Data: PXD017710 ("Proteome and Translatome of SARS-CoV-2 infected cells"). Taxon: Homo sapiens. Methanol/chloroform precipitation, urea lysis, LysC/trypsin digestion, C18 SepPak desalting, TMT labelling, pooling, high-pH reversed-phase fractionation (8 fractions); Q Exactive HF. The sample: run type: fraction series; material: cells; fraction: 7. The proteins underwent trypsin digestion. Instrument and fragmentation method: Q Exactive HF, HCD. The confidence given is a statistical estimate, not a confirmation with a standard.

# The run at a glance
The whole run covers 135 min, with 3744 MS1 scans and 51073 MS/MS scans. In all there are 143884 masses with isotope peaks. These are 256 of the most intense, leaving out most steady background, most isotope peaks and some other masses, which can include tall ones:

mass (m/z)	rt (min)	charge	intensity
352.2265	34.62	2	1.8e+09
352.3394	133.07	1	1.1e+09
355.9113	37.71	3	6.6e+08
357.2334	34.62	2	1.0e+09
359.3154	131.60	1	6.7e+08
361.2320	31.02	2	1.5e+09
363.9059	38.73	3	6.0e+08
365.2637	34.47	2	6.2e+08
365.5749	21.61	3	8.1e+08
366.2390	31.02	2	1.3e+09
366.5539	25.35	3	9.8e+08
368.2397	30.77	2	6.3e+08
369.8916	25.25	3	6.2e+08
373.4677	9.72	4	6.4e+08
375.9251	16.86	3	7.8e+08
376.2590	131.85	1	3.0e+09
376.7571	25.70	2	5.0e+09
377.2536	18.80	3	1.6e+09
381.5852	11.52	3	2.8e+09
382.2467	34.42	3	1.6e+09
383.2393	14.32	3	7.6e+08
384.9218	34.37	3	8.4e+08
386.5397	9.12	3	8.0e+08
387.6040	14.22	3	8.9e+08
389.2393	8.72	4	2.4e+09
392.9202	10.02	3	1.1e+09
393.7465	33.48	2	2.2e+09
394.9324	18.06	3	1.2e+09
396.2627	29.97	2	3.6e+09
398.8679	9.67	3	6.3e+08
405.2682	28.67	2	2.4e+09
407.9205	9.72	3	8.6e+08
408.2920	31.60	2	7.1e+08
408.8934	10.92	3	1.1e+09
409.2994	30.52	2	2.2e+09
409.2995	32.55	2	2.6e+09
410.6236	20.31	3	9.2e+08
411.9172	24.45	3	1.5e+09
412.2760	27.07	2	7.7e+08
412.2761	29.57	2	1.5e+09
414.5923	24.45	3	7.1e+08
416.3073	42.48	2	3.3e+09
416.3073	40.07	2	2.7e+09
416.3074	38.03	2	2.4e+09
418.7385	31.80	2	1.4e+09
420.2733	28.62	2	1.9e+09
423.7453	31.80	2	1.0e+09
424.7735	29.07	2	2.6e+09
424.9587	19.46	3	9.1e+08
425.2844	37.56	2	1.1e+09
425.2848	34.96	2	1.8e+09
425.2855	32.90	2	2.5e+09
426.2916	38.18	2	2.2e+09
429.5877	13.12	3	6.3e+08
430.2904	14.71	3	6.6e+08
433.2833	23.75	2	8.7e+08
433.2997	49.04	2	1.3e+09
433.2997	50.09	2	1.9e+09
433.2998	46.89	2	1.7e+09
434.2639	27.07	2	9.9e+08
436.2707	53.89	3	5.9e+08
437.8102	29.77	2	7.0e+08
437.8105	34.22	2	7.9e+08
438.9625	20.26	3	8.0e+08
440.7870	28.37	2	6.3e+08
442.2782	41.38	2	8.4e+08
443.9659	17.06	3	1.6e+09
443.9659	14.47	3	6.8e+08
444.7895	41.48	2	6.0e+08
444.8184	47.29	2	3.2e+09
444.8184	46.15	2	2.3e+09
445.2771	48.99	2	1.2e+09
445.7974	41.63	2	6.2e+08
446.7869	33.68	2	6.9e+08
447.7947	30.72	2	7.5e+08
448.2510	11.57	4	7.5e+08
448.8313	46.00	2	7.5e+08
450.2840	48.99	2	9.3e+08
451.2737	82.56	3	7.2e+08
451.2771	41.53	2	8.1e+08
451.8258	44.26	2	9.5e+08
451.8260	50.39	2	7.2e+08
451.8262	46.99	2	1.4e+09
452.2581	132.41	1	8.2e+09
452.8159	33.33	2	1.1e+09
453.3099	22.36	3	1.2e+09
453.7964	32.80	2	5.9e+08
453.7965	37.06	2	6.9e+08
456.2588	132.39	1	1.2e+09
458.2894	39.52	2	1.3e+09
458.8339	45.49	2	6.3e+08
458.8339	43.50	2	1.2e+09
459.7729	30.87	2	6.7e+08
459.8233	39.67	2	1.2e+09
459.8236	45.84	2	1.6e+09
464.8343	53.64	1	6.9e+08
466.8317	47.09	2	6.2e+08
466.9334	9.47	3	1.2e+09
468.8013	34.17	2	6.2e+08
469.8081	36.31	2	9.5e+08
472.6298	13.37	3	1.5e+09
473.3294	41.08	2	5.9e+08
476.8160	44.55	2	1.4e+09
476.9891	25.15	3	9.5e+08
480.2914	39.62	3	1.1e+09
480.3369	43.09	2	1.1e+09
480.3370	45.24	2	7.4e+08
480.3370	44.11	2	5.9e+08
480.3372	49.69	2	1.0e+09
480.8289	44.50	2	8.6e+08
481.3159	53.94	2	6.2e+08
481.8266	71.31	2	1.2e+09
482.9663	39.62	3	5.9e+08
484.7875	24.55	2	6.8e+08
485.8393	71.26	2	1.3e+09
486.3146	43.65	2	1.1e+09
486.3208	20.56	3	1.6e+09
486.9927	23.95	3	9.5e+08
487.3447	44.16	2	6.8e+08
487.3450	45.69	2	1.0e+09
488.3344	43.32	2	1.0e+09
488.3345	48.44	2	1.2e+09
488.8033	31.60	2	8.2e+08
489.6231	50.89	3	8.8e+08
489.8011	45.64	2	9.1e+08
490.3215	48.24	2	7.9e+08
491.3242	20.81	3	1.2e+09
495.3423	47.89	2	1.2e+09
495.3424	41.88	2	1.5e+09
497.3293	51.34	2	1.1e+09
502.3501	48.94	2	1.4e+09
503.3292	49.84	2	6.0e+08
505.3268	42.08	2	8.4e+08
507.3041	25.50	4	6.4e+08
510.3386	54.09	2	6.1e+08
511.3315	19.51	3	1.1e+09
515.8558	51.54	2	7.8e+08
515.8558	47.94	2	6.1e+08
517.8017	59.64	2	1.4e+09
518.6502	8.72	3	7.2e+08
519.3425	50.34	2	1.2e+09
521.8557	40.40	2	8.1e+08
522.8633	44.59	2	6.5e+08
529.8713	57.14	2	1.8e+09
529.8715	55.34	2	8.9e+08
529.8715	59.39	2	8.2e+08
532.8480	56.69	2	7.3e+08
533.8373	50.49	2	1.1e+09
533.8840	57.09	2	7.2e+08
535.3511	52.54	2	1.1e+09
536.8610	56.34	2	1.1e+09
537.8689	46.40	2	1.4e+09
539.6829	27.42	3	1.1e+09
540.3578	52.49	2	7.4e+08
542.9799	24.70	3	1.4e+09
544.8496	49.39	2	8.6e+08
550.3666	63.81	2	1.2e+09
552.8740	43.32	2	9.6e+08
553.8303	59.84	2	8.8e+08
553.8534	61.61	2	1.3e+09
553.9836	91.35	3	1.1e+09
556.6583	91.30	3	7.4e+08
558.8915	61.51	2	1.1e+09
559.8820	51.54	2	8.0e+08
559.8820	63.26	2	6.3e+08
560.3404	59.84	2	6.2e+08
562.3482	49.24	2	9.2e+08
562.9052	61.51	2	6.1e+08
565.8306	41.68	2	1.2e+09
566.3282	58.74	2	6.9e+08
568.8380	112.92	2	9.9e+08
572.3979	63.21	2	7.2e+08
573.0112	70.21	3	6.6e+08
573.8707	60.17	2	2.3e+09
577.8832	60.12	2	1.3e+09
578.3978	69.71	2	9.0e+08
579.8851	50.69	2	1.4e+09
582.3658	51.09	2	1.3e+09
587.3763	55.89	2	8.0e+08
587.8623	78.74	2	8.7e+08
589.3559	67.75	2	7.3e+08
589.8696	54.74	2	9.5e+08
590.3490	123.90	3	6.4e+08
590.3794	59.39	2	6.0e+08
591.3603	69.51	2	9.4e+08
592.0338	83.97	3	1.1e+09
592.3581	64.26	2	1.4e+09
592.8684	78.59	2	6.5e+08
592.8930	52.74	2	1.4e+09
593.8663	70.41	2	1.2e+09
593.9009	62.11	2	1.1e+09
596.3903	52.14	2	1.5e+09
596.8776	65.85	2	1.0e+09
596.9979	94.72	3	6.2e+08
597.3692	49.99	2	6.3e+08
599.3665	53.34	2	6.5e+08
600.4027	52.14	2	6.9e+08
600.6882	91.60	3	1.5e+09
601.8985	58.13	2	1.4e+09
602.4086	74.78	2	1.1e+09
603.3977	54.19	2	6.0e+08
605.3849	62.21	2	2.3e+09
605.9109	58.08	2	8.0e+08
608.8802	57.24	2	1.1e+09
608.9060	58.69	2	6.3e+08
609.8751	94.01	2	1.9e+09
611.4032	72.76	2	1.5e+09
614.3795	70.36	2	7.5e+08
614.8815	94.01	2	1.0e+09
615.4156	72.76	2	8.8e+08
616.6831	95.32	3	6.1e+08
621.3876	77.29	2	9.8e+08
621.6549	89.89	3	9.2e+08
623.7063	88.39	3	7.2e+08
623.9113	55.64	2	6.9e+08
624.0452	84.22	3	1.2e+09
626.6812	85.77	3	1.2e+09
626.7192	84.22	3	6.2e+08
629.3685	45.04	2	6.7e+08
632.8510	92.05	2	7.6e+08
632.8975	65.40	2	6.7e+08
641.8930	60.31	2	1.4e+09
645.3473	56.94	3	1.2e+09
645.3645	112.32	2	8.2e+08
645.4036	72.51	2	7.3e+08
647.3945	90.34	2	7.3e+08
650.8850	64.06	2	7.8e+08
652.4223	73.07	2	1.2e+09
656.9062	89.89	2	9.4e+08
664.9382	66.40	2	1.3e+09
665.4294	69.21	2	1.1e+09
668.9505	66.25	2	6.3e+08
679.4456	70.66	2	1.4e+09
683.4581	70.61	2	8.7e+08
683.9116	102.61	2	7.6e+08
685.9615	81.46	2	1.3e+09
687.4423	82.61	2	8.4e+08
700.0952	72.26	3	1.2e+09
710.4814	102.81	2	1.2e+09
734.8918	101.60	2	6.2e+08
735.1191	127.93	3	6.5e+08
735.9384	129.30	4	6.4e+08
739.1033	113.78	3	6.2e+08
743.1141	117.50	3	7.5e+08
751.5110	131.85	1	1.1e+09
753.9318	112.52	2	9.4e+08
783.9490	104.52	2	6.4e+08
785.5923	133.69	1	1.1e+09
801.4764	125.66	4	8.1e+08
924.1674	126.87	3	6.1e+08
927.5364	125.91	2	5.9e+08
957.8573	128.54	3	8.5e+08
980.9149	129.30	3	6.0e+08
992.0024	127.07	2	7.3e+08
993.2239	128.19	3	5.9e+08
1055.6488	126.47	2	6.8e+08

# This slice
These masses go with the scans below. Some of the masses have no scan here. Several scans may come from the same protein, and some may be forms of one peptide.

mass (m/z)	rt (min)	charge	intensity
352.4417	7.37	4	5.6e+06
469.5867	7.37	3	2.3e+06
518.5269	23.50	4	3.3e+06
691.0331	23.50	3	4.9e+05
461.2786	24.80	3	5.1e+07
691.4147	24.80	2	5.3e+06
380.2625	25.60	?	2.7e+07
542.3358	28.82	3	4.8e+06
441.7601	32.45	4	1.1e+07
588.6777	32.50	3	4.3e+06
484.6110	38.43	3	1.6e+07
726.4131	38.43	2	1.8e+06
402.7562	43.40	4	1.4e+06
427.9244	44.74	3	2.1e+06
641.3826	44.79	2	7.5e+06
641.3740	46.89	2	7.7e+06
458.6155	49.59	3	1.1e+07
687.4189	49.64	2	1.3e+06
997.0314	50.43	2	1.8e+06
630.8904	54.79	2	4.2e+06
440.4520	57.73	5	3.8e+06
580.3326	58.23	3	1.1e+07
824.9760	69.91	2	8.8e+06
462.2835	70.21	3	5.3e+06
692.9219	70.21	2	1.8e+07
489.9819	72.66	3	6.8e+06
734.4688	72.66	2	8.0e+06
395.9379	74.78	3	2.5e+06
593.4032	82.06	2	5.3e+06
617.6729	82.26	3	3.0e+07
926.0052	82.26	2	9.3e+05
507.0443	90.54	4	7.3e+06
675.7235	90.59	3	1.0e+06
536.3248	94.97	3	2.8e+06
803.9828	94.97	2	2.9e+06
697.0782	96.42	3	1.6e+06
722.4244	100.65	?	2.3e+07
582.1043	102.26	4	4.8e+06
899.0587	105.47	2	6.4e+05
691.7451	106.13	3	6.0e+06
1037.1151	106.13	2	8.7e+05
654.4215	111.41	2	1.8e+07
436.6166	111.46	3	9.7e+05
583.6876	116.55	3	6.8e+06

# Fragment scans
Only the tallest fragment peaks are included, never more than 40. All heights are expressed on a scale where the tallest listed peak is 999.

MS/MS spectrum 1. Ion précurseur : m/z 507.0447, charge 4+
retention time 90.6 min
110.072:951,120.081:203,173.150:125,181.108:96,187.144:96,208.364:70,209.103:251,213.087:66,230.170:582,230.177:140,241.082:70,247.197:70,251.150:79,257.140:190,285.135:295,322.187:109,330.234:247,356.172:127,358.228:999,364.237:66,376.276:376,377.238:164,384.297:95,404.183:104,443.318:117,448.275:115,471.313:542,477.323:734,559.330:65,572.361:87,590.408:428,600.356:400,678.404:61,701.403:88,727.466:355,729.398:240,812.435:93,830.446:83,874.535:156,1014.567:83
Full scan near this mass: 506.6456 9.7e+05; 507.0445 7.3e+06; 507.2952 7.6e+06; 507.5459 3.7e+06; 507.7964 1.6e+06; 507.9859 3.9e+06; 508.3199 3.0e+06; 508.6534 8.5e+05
Candidates, best first:
1) [TMT6plex]-QIEETLAHFHLTK[TMT6plex], probability 0.99
Marked peaks:
110.072: imm H
120.081: imm F
181.108: int(AH-CO)
209.103: int(AH)
230.170: cleaved tag
251.150: int(HL)
257.140: int(HF-CO)
285.135: int(HF)
322.187: int(LAH)
330.234: a1
356.172: int(AHF)
358.228: b1
364.237: y4++
376.276: y1
443.318: a2
471.313: b2
477.323: y2
572.361: a3
590.408: y3
600.356: b3
701.403: a4
727.466: y4
729.398: b4
812.435: b5-H2O
830.446: b5
874.535: y5
1014.567: b7

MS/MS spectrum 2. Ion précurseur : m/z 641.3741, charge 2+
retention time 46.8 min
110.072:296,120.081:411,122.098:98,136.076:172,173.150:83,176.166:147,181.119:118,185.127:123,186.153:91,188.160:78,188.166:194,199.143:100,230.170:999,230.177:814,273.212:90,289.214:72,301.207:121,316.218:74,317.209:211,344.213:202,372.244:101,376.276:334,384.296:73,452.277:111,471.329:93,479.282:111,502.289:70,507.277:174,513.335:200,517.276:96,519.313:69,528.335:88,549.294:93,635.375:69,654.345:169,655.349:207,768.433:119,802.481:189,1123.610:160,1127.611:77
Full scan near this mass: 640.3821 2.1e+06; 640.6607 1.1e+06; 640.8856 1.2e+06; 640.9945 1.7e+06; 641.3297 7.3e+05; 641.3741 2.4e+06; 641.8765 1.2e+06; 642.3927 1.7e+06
Candidates, best first:
1) [TMT6plex]-AAFQGAMK[TMT6plex], probability 0.98
Marked peaks:
120.081: imm F
230.170: cleaved tag
273.212: a1
301.207: b1
372.244: b2
376.276: y1
519.313: b3
635.375: y4

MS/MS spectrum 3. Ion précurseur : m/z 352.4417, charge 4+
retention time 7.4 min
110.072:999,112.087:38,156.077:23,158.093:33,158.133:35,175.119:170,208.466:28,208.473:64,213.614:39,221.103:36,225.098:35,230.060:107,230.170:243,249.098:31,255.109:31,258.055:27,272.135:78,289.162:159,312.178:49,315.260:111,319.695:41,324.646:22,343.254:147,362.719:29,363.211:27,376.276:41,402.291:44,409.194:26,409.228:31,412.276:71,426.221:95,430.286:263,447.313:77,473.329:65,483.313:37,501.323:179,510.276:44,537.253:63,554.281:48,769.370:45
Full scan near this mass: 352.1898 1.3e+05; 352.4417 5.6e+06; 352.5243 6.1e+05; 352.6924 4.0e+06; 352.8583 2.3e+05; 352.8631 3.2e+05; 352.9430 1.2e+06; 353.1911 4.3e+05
Candidates, best first:
1) [TMT6plex]-ISAHSQQHNR, probability 0.99
Marked peaks:
110.072: imm H
112.087: imm R-NH3
158.093: y1-NH3
175.119: y1
213.614: y3++
225.098: int(HS)
230.170: cleaved tag
272.135: y2-NH3
289.162: y2
315.260: a1
319.695: b4++
343.254: b1
363.211: b5++
402.291: a2
409.194: y3-NH3
412.276: b2-H2O
426.221: y3
430.286: b2
473.329: a3
483.313: b3-H2O
501.323: b3
537.253: y4-NH3
554.281: y4
769.370: y6

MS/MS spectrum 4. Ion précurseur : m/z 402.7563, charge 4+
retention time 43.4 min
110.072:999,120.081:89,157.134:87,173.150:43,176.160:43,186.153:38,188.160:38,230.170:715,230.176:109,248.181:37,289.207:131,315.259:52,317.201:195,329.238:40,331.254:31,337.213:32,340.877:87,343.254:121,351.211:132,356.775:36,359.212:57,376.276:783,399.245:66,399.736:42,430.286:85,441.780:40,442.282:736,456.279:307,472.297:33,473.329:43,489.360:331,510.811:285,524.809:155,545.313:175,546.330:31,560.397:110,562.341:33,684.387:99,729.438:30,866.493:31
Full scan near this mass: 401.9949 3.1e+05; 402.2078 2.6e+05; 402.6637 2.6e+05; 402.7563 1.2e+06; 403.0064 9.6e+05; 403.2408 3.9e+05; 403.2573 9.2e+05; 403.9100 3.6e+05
Candidates, best first:
1) [TMT6plex]-LSDRPLHALK[TMT6plex], probability 0.99
Marked peaks:
110.072: imm H
230.170: cleaved tag
315.259: a1
343.254: b1
351.211: b4++
376.276: y1
399.736: b5++
430.286: b2
456.279: b6++
489.360: y2
524.809: b7++
545.313: b3
560.397: y3
684.387: b4-NH3

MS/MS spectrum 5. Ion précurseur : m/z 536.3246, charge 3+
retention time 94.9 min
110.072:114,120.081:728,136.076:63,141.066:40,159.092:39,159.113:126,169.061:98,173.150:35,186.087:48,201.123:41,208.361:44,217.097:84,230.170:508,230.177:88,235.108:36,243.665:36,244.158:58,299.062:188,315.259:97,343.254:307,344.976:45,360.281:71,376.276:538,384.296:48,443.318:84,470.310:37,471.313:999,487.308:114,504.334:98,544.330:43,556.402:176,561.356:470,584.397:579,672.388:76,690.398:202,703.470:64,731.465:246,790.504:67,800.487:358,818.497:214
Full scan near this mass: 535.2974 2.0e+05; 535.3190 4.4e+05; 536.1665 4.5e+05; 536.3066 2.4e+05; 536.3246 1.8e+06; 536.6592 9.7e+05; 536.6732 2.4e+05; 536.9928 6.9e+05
Candidates, best first:
1) [TMT6plex]-LQIFSVEGQK[TMT6plex], probability 0.99
Marked peaks:
120.081: imm F
186.087: int(GQ)
217.097: int(FS-H2O)
230.170: cleaved tag
235.108: int(FS)
244.158: y2-NH3++
315.259: a1
343.254: b1
376.276: y1
443.318: a2
471.313: b2
487.308: y2-NH3
504.334: y2
544.330: y3-NH3
556.402: a3
561.356: y3
584.397: b3
672.388: y4-H2O
690.398: y4
703.470: a4
731.465: b4
790.504: a5
800.487: b5-H2O
818.497: b5

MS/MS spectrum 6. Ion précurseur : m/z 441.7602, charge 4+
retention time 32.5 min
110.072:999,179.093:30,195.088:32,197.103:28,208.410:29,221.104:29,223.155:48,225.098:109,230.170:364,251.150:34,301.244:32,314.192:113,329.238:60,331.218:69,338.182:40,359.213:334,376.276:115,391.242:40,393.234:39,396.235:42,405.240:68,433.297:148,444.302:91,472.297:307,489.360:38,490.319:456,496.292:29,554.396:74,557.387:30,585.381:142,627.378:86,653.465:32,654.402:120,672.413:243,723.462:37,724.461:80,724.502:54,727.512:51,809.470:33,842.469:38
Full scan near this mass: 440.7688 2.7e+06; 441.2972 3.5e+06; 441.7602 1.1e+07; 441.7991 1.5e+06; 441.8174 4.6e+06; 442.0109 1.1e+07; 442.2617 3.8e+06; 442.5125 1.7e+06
Candidates, best first:
1) [TMT6plex]-EIISHISQHGGK[TMT6plex], probability 0.99
Marked peaks:
110.072: imm H
195.088: int(HG)
197.103: int(SH-CO)
223.155: int(HI-CO)
225.098: int(SH)
230.170: cleaved tag
251.150: int(HI)
314.192: y4++
331.218: a1
338.182: int(ISH)
359.213: b1
376.276: y1
396.235: b5-H2O++
405.240: b5++
433.297: y2
444.302: a2
472.297: b2
490.319: y3
496.292: b7-H2O++
557.387: a3
585.381: b3
627.378: y4
654.402: b4-H2O
672.413: b4
809.470: b5
842.469: y6

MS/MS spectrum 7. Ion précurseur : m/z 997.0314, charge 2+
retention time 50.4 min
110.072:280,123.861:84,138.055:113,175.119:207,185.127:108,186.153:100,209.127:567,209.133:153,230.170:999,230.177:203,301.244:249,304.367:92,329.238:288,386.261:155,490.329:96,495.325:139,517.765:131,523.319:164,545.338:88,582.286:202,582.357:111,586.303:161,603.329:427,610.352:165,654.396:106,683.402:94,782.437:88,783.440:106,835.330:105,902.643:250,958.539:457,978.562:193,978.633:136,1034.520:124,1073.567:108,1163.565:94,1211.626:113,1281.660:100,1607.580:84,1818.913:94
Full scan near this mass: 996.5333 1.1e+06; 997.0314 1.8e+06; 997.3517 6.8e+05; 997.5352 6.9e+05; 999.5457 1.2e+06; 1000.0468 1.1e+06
Candidates, best first:
1) [TMT6plex]-VGHSTAHDEIIPMSIR at M+1, probability 0.99
Marked peaks:
110.072: imm H
175.119: y1
230.170: cleaved tag
301.244: a1
329.238: b1
386.261: b2
495.325: a3
517.765: b8++
523.319: b3
582.286: b9++
582.357: a4
586.303: y5-NH3
603.329: y5
610.352: b4
782.437: b6
783.440: b6 isotope
958.539: y8
1034.520: b8
1073.567: y9
1163.565: b9
1281.660: y11

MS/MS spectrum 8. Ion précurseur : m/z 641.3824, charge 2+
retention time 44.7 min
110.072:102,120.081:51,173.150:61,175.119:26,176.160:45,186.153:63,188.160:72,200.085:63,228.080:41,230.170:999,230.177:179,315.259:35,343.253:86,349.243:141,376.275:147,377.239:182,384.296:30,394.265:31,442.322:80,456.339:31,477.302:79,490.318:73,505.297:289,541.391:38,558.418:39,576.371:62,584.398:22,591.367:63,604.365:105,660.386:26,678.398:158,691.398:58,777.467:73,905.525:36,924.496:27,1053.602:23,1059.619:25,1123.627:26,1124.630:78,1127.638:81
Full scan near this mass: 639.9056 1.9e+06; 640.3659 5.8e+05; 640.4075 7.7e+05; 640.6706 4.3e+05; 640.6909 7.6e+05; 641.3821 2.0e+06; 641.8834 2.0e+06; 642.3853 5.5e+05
Candidates, best first:
1) [TMT6plex]-FQVSTNK[TMT6plex], probability 0.99
Marked peaks:
120.081: imm F
230.170: cleaved tag
349.243: a1
376.275: y1
377.239: b1
477.302: a2
490.318: y2
505.297: b2
576.371: a3
591.367: y3
604.365: b3
660.386: y4-H2O
678.398: y4
691.398: b4
777.467: y5
905.525: y6

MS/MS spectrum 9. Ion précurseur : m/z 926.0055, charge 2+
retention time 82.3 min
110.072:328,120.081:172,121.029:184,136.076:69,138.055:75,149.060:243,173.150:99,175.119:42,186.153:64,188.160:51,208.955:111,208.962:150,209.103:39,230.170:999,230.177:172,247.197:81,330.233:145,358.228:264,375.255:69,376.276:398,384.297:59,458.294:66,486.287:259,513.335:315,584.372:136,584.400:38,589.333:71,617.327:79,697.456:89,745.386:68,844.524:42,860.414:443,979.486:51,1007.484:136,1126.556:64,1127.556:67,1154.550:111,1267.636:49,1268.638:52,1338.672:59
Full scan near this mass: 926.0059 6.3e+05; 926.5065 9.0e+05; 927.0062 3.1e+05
Candidates, best first:
1) [TMT6plex]-QQMQDFFLAHK[TMT6plex], probability 0.99
Marked peaks:
110.072: imm H
120.081: imm F
209.103: int(AH)
230.170: cleaved tag
330.233: a1
358.228: b1
376.276: y1
458.294: a2
486.287: b2
513.335: y2
584.372: y3
589.333: a3
617.327: b3
697.456: y4
745.386: b4
844.524: y5
860.414: b5
979.486: a6
1007.484: b6
1126.556: a7
1127.556: a7 isotope
1154.550: b7
1267.636: b8
1268.638: b8 isotope
1338.672: b9

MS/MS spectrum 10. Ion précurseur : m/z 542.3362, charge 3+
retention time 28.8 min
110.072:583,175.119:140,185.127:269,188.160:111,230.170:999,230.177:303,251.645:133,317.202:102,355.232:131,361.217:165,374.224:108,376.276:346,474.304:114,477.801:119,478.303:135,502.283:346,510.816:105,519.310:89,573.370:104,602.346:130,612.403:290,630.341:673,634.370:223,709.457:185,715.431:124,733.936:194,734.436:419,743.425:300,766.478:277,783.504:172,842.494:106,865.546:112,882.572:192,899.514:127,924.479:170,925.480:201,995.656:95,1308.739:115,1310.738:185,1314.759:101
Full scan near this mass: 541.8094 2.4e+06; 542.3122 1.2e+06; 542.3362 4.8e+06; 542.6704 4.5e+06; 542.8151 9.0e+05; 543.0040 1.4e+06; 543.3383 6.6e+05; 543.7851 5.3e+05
Candidates, best first:
1) [TMT6plex]-SGQQIVGPPRK[TMT6plex], probability 0.99
Marked peaks:
230.170: cleaved tag
317.202: b1
355.232: y4-NH3++
374.224: b2
376.276: y1
502.283: b3
602.346: a4
612.403: y3-NH3
630.341: b4
709.457: y4-NH3
715.431: a5
743.425: b5
766.478: y5-NH3
783.504: y5
842.494: b6
865.546: y6-NH3
882.572: y6
899.514: b7
995.656: y7

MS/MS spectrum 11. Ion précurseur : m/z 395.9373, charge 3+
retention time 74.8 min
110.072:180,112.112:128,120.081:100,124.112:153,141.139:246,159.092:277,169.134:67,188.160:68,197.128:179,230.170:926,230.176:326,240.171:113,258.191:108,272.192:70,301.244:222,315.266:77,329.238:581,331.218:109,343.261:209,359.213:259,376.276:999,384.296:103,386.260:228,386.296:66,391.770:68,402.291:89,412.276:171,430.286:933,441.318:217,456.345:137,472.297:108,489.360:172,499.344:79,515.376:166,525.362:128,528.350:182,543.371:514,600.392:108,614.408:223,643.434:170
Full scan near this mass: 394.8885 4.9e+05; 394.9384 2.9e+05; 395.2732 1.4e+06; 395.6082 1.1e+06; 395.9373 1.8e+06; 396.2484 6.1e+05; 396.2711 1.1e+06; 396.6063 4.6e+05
Candidates, best first:
1) [TMT6plex]-VTLPGLK[TMT6plex], probability 0.99
Marked peaks:
230.170: cleaved tag
301.244: a1
329.238: b1
376.276: y1
402.291: a2
412.276: b2-H2O
430.286: b2
489.360: y2
515.376: a3
525.362: b3-H2O
543.371: b3
643.434: y4

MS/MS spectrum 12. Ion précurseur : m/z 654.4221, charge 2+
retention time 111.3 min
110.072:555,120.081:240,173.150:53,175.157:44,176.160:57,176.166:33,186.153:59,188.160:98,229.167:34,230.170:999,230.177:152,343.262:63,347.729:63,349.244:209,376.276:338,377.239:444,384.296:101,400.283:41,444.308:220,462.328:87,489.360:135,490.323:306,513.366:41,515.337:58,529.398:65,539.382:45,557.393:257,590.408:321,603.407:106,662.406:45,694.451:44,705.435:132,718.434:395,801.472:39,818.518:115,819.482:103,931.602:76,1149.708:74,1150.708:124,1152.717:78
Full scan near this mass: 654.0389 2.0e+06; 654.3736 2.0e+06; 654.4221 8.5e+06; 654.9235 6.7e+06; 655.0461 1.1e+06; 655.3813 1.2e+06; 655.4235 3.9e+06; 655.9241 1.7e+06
Candidates, best first:
1) [TMT6plex]-FILDTLK[TMT6plex], probability 0.60
2) [TMT6plex]-FLLDTLK[TMT6plex], probability 0.35
Marked peaks (top candidate):
120.081: imm F
230.170: cleaved tag
349.244: a1
376.276: y1
377.239: b1
462.328: a2
489.360: y2
490.323: b2
590.408: y3
603.407: b3
705.435: y4
718.434: b4
801.472: b5-H2O
818.518: y5
819.482: b5
931.602: y6

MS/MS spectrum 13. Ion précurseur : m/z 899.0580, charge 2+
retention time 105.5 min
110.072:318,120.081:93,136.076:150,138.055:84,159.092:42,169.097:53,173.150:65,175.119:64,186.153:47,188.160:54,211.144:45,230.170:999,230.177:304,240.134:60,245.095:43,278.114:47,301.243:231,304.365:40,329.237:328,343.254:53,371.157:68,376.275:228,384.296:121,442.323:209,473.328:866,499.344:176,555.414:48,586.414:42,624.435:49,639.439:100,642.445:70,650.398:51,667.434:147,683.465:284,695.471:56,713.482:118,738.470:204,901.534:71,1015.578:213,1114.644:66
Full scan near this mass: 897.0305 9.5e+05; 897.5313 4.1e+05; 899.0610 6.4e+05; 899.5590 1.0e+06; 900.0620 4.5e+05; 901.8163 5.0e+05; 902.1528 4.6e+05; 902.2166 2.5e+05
Candidates, best first:
1) [TMT6plex]-VLGPAAYNVPLPK[TMT6plex], probability 0.99
Marked peaks:
136.076: imm Y
169.097: int(PA)
211.144: int(PL)
230.170: cleaved tag
240.134: int(PAA)
278.114: int(YN)
301.243: a1
329.237: b1
376.275: y1
442.323: b2
473.328: y2
499.344: b3
586.414: y3
639.439: a5
667.434: b5
683.465: y4
738.470: b6
901.534: b7
1015.578: b8
1114.644: b9

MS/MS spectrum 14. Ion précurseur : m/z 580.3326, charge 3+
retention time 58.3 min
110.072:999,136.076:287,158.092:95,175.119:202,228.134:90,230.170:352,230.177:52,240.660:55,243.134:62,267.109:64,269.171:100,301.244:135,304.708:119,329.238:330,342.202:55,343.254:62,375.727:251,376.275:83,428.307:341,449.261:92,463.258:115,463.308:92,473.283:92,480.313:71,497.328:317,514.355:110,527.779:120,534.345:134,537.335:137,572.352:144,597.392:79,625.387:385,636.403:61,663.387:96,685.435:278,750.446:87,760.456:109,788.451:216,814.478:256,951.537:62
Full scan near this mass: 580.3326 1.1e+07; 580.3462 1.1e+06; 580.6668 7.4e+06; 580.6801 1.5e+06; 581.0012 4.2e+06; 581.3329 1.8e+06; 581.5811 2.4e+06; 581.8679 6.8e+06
Candidates, best first:
1) [TMT6plex]-VVS[Dehydrated]QYHELVVQAR, probability 0.90
Marked peaks:
110.072: imm H
136.076: imm Y
158.092: y1-NH3
175.119: y1
228.134: int(VQ)
230.170: cleaved tag
243.134: int(EL)
267.109: int(HE)
301.244: a1
329.238: b1
342.202: int(ELV)
428.307: b2
463.258: b6++
473.283: y4
497.328: b3
527.779: b7++
572.352: y5
597.392: a4
625.387: b4
685.435: y6
760.456: a5
788.451: b5
814.478: y7
951.537: y8

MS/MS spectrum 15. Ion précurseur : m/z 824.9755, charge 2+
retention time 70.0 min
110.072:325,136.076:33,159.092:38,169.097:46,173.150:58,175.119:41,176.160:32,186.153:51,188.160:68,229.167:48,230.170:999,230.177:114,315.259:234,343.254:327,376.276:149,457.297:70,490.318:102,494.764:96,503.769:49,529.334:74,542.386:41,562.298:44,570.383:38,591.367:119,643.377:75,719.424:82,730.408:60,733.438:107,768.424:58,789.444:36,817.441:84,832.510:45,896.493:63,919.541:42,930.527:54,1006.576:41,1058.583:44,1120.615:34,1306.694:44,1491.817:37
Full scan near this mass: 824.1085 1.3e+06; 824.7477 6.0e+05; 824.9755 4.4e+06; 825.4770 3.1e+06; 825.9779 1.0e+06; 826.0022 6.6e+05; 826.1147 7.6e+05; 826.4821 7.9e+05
Candidates, best first:
1) [TMT6plex]-IWNSSLQTNK[TMT6plex], probability 0.99
Marked peaks:
159.092: imm W
230.170: cleaved tag
315.259: a1
343.254: b1
376.276: y1
490.318: y2
529.334: b2
591.367: y3
643.377: b3
719.424: y4
730.408: b4
789.444: a5
817.441: b5
832.510: y5
919.541: y6
930.527: b6
1006.576: y7
1058.583: b7
1120.615: y8
1306.694: y9

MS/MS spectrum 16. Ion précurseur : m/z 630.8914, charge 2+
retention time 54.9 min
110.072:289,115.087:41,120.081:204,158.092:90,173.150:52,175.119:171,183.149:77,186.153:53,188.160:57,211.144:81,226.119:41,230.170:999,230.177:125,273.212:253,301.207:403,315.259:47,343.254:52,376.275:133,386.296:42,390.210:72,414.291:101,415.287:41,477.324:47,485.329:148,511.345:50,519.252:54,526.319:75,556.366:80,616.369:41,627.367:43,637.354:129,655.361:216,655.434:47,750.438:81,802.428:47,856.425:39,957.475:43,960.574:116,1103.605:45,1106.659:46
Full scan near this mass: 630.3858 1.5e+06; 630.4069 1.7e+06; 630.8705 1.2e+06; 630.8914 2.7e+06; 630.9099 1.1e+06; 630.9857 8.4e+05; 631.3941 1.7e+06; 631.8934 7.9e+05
Candidates, best first:
1) [TMT6plex]-APLIC[Carbamidomethyl]TK[TMT6plex], probability 0.99
Marked peaks:
230.170: cleaved tag
273.212: a1
301.207: b1
376.275: y1
477.324: y2
511.345: b3
637.354: y3
750.438: y4
960.574: y6

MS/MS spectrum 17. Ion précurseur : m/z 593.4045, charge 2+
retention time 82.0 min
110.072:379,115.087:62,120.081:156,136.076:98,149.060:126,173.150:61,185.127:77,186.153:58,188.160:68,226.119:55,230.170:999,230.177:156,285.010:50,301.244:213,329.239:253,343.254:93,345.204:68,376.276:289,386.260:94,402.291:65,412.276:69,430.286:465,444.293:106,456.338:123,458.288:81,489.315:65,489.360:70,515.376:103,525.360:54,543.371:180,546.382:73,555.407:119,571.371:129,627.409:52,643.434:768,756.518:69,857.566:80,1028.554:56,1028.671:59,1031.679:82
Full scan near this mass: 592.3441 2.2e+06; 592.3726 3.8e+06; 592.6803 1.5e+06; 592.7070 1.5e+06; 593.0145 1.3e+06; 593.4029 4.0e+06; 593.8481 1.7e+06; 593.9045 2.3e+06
The same neutral mass as scan 11, at another charge, but 7 min later. Recurring here: that scan's b1, b2, b3, y1, y2 and y4.
Candidates, best first:
1) [TMT6plex]-VTLPGLK[TMT6plex], probability 0.99
Marked peaks:
230.170: cleaved tag
301.244: a1
329.239: b1
376.276: y1
402.291: a2
412.276: b2-H2O
430.286: b2
489.360: y2
515.376: a3
525.360: b3-H2O
543.371: b3
546.382: y3
643.434: y4
756.518: y5
857.566: y6

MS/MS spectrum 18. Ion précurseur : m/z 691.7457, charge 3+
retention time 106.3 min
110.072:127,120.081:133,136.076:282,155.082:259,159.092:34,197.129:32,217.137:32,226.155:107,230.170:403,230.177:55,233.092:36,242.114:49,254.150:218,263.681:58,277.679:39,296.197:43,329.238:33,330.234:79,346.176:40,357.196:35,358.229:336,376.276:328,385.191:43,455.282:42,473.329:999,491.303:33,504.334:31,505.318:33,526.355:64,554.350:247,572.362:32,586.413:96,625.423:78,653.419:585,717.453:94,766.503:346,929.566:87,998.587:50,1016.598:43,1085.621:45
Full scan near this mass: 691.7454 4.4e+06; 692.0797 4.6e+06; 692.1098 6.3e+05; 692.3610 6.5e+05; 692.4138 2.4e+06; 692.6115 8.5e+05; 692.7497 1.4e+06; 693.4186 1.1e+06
Candidates, best first:
1) [TMT6plex]-QPVVIYSSPGVMLPK[TMT6plex], probability 0.99
Marked peaks:
136.076: imm Y
155.082: int(PG)
197.129: int(PV)
230.170: cleaved tag
242.114: int(SPG)
254.150: int(PGV)
296.197: int(PVV)
330.234: a1
358.229: b1
376.276: y1
385.191: int(PGVM)
455.282: b2
473.329: y2
526.355: a3
554.350: b3
586.413: y3
625.423: a4
653.419: b4
717.453: y4
766.503: b5
929.566: b6
998.587: b7-H2O
1016.598: b7
1085.621: b8-H2O

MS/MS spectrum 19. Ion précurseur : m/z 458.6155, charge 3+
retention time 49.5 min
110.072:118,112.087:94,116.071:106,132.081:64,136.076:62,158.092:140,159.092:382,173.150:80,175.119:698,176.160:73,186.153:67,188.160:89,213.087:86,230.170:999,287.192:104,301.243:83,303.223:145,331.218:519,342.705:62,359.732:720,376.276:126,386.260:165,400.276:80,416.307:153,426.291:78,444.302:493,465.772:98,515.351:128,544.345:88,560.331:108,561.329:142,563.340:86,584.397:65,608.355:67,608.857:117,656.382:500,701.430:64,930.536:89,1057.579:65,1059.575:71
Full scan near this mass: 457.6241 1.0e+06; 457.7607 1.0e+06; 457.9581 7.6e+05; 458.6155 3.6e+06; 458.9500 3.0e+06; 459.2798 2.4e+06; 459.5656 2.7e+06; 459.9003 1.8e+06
Candidates, best first:
1) [TMT6plex]-TLPDWK[TMT6plex]R, probability 0.98
Marked peaks:
112.087: imm R-NH3
158.092: y1-NH3
159.092: imm W
175.119: y1
213.087: int(PD)
230.170: cleaved tag
303.223: a1
331.218: b1
359.732: y3++
416.307: a2
426.291: b2-H2O
444.302: b2
465.772: y5++
515.351: y2-NH3
544.345: int(WK[TMT6plex])
656.382: b4
701.430: y3-NH3
930.536: y5

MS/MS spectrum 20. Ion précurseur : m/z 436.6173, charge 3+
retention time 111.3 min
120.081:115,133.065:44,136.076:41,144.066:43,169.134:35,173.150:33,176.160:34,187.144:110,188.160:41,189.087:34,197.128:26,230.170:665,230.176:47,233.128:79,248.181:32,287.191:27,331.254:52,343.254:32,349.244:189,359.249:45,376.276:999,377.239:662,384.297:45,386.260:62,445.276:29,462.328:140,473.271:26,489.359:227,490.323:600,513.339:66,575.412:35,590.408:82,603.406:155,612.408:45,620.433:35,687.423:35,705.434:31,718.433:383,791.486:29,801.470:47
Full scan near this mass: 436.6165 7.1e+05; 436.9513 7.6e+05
Candidates, best first:
1) [TMT6plex]-FILDTLK[TMT6plex], probability 0.60
2) [TMT6plex]-FLLDTLK[TMT6plex], probability 0.35
Marked peaks (top candidate):
120.081: imm F
230.170: cleaved tag
287.191: y3-NH3++
349.244: a1
359.249: y1-NH3
376.276: y1
377.239: b1
462.328: a2
489.359: y2
490.323: b2
575.412: a3
590.408: y3
603.406: b3
687.423: y4-H2O
705.434: y4
718.433: b4
801.470: b5-H2O

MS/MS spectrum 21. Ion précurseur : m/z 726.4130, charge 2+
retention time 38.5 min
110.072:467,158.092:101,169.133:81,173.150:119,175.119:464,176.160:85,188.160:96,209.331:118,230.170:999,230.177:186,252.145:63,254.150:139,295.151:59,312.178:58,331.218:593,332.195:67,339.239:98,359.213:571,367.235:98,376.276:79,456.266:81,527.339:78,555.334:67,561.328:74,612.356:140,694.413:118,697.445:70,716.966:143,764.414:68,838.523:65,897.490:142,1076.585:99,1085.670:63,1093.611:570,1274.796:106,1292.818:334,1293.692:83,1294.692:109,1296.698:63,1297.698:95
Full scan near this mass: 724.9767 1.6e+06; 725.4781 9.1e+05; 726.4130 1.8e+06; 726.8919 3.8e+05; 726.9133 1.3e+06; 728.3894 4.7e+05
Candidates, best first:
1) [TMT6plex]-EPVGILTSNHR, probability 0.99
Marked peaks:
110.072: imm H
158.092: y1-NH3
175.119: y1
230.170: cleaved tag
254.150: int(PVG)
295.151: y2-NH3
312.178: y2
331.218: a1
359.213: b1
367.235: int(PVGI)
456.266: b2
527.339: a3
555.334: b3
612.356: b4
838.523: b6
897.490: y8
1076.585: y10-NH3
1093.611: y10

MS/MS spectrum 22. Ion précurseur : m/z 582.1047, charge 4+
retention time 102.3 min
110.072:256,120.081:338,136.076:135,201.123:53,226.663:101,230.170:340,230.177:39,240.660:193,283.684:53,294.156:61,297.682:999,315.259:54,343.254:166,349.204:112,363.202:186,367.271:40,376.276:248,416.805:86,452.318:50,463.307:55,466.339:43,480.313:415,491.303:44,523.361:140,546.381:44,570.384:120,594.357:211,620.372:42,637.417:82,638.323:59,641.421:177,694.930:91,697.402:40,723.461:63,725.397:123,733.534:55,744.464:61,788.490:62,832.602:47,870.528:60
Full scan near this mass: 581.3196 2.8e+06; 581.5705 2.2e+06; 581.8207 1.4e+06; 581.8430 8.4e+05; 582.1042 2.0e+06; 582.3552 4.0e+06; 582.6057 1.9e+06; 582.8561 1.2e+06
Candidates, best first:
1) [TMT6plex]-LHNMIVDLDNVVK[TMT6plex]K[TMT6plex], probability 0.99
Marked peaks:
110.072: imm H
230.170: cleaved tag
240.660: b2++
297.682: b3++
315.259: a1
343.254: b1
363.202: b4++
367.271: y2++
376.276: y1
416.805: y3++
452.318: a2
466.339: y4++
480.313: b2
523.361: y5++
594.357: b3
637.417: y7++
694.930: y8++
697.402: a4
725.397: b4
733.534: y2
744.464: y9++
832.602: y3

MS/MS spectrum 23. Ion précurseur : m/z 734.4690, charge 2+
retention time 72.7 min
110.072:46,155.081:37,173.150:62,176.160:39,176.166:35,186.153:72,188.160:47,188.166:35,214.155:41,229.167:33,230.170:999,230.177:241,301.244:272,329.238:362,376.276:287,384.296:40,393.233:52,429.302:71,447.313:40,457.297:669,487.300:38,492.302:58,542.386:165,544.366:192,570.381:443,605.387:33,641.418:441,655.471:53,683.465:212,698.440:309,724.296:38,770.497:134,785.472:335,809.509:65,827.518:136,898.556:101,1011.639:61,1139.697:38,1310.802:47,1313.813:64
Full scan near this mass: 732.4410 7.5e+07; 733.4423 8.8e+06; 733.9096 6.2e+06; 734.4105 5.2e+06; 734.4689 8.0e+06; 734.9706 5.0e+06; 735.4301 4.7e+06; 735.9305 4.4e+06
Candidates, best first:
1) [TMT6plex]-VQLISGPPAK[TMT6plex], probability 0.99
Marked peaks:
155.081: int(GP)
230.170: cleaved tag
301.244: a1
329.238: b1
376.276: y1
429.302: a2
447.313: y2
457.297: b2
542.386: a3
544.366: y3
570.381: b3
641.418: y4
655.471: a4
683.465: b4
698.440: y5
770.497: b5
785.472: y6
809.509: b6-H2O
827.518: b6
898.556: y7
1011.639: y8
1139.697: y9

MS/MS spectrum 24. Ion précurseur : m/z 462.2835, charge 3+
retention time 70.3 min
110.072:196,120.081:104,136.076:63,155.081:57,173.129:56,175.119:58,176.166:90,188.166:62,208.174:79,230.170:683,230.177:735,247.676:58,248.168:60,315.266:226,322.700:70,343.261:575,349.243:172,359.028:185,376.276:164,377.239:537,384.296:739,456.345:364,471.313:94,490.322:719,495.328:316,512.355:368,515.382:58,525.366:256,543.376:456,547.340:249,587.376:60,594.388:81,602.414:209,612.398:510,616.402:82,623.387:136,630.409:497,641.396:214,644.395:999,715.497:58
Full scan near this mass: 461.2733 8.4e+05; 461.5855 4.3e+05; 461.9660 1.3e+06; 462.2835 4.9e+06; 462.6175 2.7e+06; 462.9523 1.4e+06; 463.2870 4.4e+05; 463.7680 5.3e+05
Candidates, best first:
1) [TMT6plex]-FIPGPPGNK[TMT6plex], probability 0.99
Marked peaks:
120.081: imm F
230.170: cleaved tag
322.700: y4++
349.243: a1
376.276: y1
377.239: b1
490.322: b2
547.340: y3
587.376: b3
616.402: a4
644.395: b4

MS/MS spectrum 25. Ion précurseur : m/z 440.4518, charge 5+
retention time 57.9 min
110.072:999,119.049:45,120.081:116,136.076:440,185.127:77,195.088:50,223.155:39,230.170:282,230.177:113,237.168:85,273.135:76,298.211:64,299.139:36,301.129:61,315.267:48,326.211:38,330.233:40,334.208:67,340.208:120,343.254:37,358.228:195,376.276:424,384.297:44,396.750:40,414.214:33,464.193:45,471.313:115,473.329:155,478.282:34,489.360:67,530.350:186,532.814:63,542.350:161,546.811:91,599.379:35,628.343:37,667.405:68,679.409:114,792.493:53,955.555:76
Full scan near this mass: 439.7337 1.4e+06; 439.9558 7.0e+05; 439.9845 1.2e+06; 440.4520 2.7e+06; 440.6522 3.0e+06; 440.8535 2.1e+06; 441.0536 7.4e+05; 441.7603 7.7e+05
Candidates, best first:
1) [TMT6plex]-QLAHIYHYYIHGPK[TMT6plex], probability 0.99
Marked peaks:
110.072: imm H
136.076: imm Y
185.127: int(LA)
195.088: int(HG)
230.170: cleaved tag
237.168: y2++
273.135: int(YH-CO)
301.129: int(YH)
330.233: a1
334.208: y4++
340.208: b4++
358.228: b1
376.276: y1
396.750: b5++
414.214: int(HIY)
464.193: int(YHY)
471.313: b2
473.329: y2
478.282: b6++
530.350: y3
542.350: b3
546.811: b7++
628.343: b8++
667.405: y4
679.409: b4
792.493: b5
955.555: b6

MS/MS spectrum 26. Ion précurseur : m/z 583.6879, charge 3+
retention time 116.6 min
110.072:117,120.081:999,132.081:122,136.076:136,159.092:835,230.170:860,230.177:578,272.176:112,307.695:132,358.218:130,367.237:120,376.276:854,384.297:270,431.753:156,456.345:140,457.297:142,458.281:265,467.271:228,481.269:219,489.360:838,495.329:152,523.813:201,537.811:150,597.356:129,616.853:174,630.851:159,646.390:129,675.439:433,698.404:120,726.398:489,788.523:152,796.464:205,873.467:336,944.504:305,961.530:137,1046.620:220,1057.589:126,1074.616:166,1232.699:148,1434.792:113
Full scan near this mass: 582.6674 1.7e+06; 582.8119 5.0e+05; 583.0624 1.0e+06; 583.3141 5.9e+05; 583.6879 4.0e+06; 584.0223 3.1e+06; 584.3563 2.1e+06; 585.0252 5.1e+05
Candidates, best first:
1) [TMT6plex]-IDREFALWLK[TMT6plex], probability 0.99
Marked peaks:
120.081: imm F
159.092: imm W
230.170: cleaved tag
307.695: b3++
376.276: y1
458.281: b2
481.269: b6++
489.360: y2
537.811: b7++
597.356: b3-NH3
630.851: b8++
646.390: y8++
675.439: y3
726.398: b4-NH3
788.523: y4
873.467: b5-NH3
944.504: b6-NH3
961.530: b6
1046.620: a7
1057.589: b7-NH3
1074.616: b7

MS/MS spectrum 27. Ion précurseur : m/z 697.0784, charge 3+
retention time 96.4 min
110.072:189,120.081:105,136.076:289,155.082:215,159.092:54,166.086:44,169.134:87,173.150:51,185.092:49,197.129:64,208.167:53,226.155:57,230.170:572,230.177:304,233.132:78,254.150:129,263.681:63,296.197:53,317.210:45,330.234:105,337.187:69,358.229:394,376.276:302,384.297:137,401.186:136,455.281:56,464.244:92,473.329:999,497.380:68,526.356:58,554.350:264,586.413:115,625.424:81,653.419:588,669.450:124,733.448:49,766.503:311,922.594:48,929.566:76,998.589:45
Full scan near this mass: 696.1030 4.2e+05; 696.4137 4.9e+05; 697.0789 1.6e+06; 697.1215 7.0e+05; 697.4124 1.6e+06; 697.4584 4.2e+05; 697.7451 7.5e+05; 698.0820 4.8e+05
Relative to scan 18, the neutral mass is about 16.00 Da heavier. The peaks in common include that scan's b2, b3, b4, b5, b6, y1, y2 and y3. Moved by the same mass: scan 18's y4 to 733.448.
Candidates, best first:
1) [TMT6plex]-QPVVIYSSPGVM[Oxidation]LPK[TMT6plex], probability 0.99
Marked peaks:
136.076: imm Y
155.082: int(PG)
169.134: int(PV-CO)
185.092: int(SP)
197.129: int(PV)
230.170: cleaved tag
254.150: int(PGV)
296.197: int(PVV)
330.234: a1
358.229: b1
376.276: y1
401.186: int(PGVM[Oxidation])
455.281: b2
473.329: y2
526.356: a3
554.350: b3
586.413: y3
625.424: a4
653.419: b4
669.450: y4-CH4SO
733.448: y4
766.503: b5
922.594: y7-CH4SO
929.566: b6
998.589: b7-H2O

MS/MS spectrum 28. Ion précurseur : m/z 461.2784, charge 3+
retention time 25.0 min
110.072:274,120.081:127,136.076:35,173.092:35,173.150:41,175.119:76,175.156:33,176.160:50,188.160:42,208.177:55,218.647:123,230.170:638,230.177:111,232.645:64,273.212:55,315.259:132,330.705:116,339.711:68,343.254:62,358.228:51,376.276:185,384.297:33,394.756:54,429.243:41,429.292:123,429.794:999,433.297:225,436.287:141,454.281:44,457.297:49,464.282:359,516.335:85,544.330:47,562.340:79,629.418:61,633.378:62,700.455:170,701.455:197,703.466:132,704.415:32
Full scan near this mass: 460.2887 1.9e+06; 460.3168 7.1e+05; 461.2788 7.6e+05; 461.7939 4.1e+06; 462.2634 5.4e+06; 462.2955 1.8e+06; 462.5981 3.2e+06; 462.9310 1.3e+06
Candidates, best first:
1) [TMT6plex]-PHITAAEGK[TMT6plex], probability 0.99
Marked peaks:
110.072: imm H
230.170: cleaved tag
232.645: b2++
330.705: b4-H2O++
339.711: b4++
376.276: y1
433.297: y2
436.287: a2
464.282: b2
544.330: y3-H2O
562.340: y3
633.378: y4
704.415: y5

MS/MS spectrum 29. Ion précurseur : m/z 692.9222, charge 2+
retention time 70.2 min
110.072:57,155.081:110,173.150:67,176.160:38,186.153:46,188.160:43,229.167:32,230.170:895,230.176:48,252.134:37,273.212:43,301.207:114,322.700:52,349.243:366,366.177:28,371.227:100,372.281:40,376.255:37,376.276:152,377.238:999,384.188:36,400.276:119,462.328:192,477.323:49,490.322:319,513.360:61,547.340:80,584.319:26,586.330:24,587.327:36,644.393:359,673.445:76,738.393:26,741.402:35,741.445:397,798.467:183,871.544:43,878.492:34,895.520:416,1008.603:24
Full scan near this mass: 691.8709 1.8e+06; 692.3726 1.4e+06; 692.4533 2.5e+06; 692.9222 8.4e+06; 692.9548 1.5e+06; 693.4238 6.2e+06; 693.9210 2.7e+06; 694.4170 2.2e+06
Same neutral mass as scan 24, in a different charge state and at about the same time. Recurring here: scan 24's b1, b2, b4, y1, y3 and y4++.
Candidates, best first:
1) [TMT6plex]-FIPGPPGNK[TMT6plex], probability 0.99
Marked peaks:
155.081: int(PG)
230.170: cleaved tag
252.134: int(PGP)
322.700: y4++
349.243: a1
366.177: int(PPGN)
371.227: y5++
376.276: y1
377.238: b1
462.328: a2
490.322: b2
547.340: y3
644.393: b4
741.445: b5
798.467: y6
878.492: y7-NH3
895.520: b7
1008.603: y8

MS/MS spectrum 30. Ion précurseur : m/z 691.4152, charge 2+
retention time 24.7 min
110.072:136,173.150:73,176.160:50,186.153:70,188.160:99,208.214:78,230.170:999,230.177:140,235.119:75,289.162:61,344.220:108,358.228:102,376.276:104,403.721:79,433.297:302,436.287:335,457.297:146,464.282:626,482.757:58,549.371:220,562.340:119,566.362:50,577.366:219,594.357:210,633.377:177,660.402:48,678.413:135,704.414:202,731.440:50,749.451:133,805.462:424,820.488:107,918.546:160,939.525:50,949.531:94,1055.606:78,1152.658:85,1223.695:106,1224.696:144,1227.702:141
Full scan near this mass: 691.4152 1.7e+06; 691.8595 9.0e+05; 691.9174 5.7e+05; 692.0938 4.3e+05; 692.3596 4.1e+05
Same neutral mass as scan 28, in a different charge state and at about the same time. Recurring here: scan 28's b2, y1, y2, y3, y4 and y5.
Candidates, best first:
1) [TMT6plex]-PHITAAEGK[TMT6plex], probability 0.99
Marked peaks:
110.072: imm H
230.170: cleaved tag
376.276: y1
433.297: y2
436.287: a2
464.282: b2
549.371: a3
562.340: y3
577.366: b3
633.377: y4
660.402: b4-H2O
678.413: b4
704.414: y5
731.440: b5-H2O
749.451: b5
805.462: y6
820.488: b6
918.546: y7
949.531: b7
1055.606: y8

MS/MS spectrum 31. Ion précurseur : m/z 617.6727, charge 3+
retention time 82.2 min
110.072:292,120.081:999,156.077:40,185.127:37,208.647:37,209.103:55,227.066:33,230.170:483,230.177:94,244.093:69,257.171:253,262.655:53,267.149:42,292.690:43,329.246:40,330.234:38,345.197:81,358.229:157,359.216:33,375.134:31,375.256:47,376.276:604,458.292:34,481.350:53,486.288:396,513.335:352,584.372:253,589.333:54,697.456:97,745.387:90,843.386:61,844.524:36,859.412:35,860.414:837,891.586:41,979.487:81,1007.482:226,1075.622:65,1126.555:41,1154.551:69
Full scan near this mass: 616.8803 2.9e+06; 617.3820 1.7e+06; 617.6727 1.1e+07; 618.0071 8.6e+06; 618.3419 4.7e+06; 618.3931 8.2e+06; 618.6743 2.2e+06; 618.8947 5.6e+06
Same neutral mass as scan 9, in a different charge state and at about the same time. The peaks in common include scan 9's b5, b6, b7, y1, y2, y3, y4 and y5.
Candidates, best first:
1) [TMT6plex]-QQMQDFFLAHK[TMT6plex], probability 0.99
Marked peaks:
110.072: imm H
120.081: imm F
185.127: int(LA)
209.103: int(AH)
230.170: cleaved tag
244.093: int(QD)
257.171: y2++
292.690: y3++
330.234: a1
358.229: b1
375.134: int(MQD)
376.276: y1
458.292: a2
486.288: b2
513.335: y2
584.372: y3
589.333: a3
697.456: y4
745.387: b4
843.386: b5-NH3
844.524: y5
860.414: b5
979.487: a6
1007.482: b6
1126.555: a7
1154.551: b7

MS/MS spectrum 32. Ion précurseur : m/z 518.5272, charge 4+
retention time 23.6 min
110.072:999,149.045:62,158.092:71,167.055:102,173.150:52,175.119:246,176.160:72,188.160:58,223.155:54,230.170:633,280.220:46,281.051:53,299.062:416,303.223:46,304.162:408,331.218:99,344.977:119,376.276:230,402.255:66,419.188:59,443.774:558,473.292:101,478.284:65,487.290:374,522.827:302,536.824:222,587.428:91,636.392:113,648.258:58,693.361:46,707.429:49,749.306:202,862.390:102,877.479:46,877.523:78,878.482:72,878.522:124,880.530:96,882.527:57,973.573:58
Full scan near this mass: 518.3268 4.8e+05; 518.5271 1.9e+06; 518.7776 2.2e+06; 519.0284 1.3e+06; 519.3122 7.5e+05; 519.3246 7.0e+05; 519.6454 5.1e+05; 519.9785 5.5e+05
Candidates, best first:
1) [TMT6plex]-K[TMT6plex]PSDSVHITNDDER, probability 0.99
Marked peaks:
110.072: imm H
158.092: y1-NH3
175.119: y1
230.170: cleaved tag
304.162: y2
419.188: y3
443.774: b4++
478.284: b5-H2O++
487.290: b5++
536.824: b6++
587.428: b1
648.258: y5
749.306: y6
862.390: y7
973.573: b5

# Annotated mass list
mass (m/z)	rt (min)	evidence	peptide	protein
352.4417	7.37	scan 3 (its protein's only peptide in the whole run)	[TMT6plex]-ISAHSQQHNR	MRPS6 (rests on one peptide)
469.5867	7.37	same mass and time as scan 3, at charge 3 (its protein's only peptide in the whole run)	[TMT6plex]-ISAHSQQHNR	MRPS6 (rests on one peptide)
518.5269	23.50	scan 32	[TMT6plex]-K[TMT6plex]PSDSVHITNDDER	SMCHD1
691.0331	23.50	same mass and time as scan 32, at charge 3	[TMT6plex]-K[TMT6plex]PSDSVHITNDDER	SMCHD1
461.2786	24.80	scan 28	[TMT6plex]-PHITAAEGK[TMT6plex]	IMMT
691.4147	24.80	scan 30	[TMT6plex]-PHITAAEGK[TMT6plex]	IMMT
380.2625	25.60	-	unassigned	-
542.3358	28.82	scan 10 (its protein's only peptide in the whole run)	[TMT6plex]-SGQQIVGPPRK[TMT6plex]	NSFL1C (rests on one peptide)
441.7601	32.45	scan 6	[TMT6plex]-EIISHISQHGGK[TMT6plex]	SMCHD1
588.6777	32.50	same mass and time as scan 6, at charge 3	[TMT6plex]-EIISHISQHGGK[TMT6plex]	SMCHD1
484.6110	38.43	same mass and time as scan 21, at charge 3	[TMT6plex]-EPVGILTSNHR	CRAT
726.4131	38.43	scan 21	[TMT6plex]-EPVGILTSNHR	CRAT
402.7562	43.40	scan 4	[TMT6plex]-LSDRPLHALK[TMT6plex]	RAI1
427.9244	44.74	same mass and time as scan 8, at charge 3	[TMT6plex]-FQVSTNK[TMT6plex]	SMCHD1
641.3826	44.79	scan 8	[TMT6plex]-FQVSTNK[TMT6plex]	SMCHD1
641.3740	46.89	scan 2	[TMT6plex]-AAFQGAMK[TMT6plex]	RAI1
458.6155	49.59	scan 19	[TMT6plex]-TLPDWK[TMT6plex]R	SMCHD1
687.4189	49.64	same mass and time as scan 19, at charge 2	[TMT6plex]-TLPDWK[TMT6plex]R	SMCHD1
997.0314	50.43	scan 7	[TMT6plex]-VGHSTAHDEIIPMSIR at M+1	MLEC
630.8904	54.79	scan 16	[TMT6plex]-APLIC[Carbamidomethyl]TK[TMT6plex]	RAI1
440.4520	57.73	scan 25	[TMT6plex]-QLAHIYHYYIHGPK[TMT6plex]	SMCHD1
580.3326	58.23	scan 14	[TMT6plex]-VVS[Dehydrated]QYHELVVQAR	IMMT
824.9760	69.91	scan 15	[TMT6plex]-IWNSSLQTNK[TMT6plex]	CRAT
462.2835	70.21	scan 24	[TMT6plex]-FIPGPPGNK[TMT6plex]	SMCHD1
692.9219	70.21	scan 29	[TMT6plex]-FIPGPPGNK[TMT6plex]	SMCHD1
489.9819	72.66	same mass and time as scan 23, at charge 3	[TMT6plex]-VQLISGPPAK[TMT6plex]	SMCHD1
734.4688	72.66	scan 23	[TMT6plex]-VQLISGPPAK[TMT6plex]	SMCHD1
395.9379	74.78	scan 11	[TMT6plex]-VTLPGLK[TMT6plex]	SMCHD1
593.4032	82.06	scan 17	[TMT6plex]-VTLPGLK[TMT6plex]	SMCHD1
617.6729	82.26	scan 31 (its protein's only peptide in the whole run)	[TMT6plex]-QQMQDFFLAHK[TMT6plex]	SRRT (rests on one peptide)
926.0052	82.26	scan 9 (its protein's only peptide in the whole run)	[TMT6plex]-QQMQDFFLAHK[TMT6plex]	SRRT (rests on one peptide)
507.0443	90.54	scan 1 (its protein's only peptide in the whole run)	[TMT6plex]-QIEETLAHFHLTK[TMT6plex]	HK1 (rests on one peptide)
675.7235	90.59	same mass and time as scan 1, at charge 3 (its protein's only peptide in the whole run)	[TMT6plex]-QIEETLAHFHLTK[TMT6plex]	HK1 (rests on one peptide)
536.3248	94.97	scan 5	[TMT6plex]-LQIFSVEGQK[TMT6plex]	SMCHD1
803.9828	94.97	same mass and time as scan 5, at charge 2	[TMT6plex]-LQIFSVEGQK[TMT6plex]	SMCHD1
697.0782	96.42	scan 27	[TMT6plex]-QPVVIYSSPGVM[Oxidation]LPK[TMT6plex]	CRAT
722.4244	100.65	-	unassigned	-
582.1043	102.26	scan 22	[TMT6plex]-LHNMIVDLDNVVK[TMT6plex]K[TMT6plex]	IMMT
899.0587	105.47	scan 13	[TMT6plex]-VLGPAAYNVPLPK[TMT6plex]	IMMT
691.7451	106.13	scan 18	[TMT6plex]-QPVVIYSSPGVMLPK[TMT6plex]	CRAT
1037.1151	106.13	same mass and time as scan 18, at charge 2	[TMT6plex]-QPVVIYSSPGVMLPK[TMT6plex]	CRAT
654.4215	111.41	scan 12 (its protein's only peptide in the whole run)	[TMT6plex]-FILDTLK[TMT6plex] (I or L uncertain)	LY75 (or a close relative) (rests on one peptide)
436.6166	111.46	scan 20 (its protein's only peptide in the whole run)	[TMT6plex]-FILDTLK[TMT6plex] (I or L uncertain)	LY75 (or a close relative) (rests on one peptide)
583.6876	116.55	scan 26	[TMT6plex]-IDREFALWLK[TMT6plex]	SMCHD1

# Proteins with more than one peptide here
- Scans 2, 4 and 16: 3 peptides of Retinoic acid-induced protein 1 (RAI1, Q7Z5J4). These scans cover residues 895-901, 1214-1223 and 1308-1315 of its 1906 residues.
- Scans 5, 6, 8, 11, 17, 19, 23, 24, 25, 26, 29 and 32: 10 peptides of Structural maintenance of chromosomes flexible hinge domain-containing protein 1 (SMCHD1, A6NHR9). These scans cover residues 291-304, 345-358, 519-525, 555-564, 760-771, 906-912, 1039-1048, 1224-1232, 1247-1256 and 1783-1789 of its 2005 residues.
- Scans 13, 14, 22, 28 and 30: 4 peptides of MICOS complex subunit MIC60 (IMMT, Q16891). These scans cover residues 89-101, 322-344 and 354-366 of its 758 residues.
- Scans 15, 18, 21 and 27: 3 peptides of Carnitine O-acetyltransferase (CRAT, P43155). These scans cover residues 112-126 and 236-256 of its 626 residues.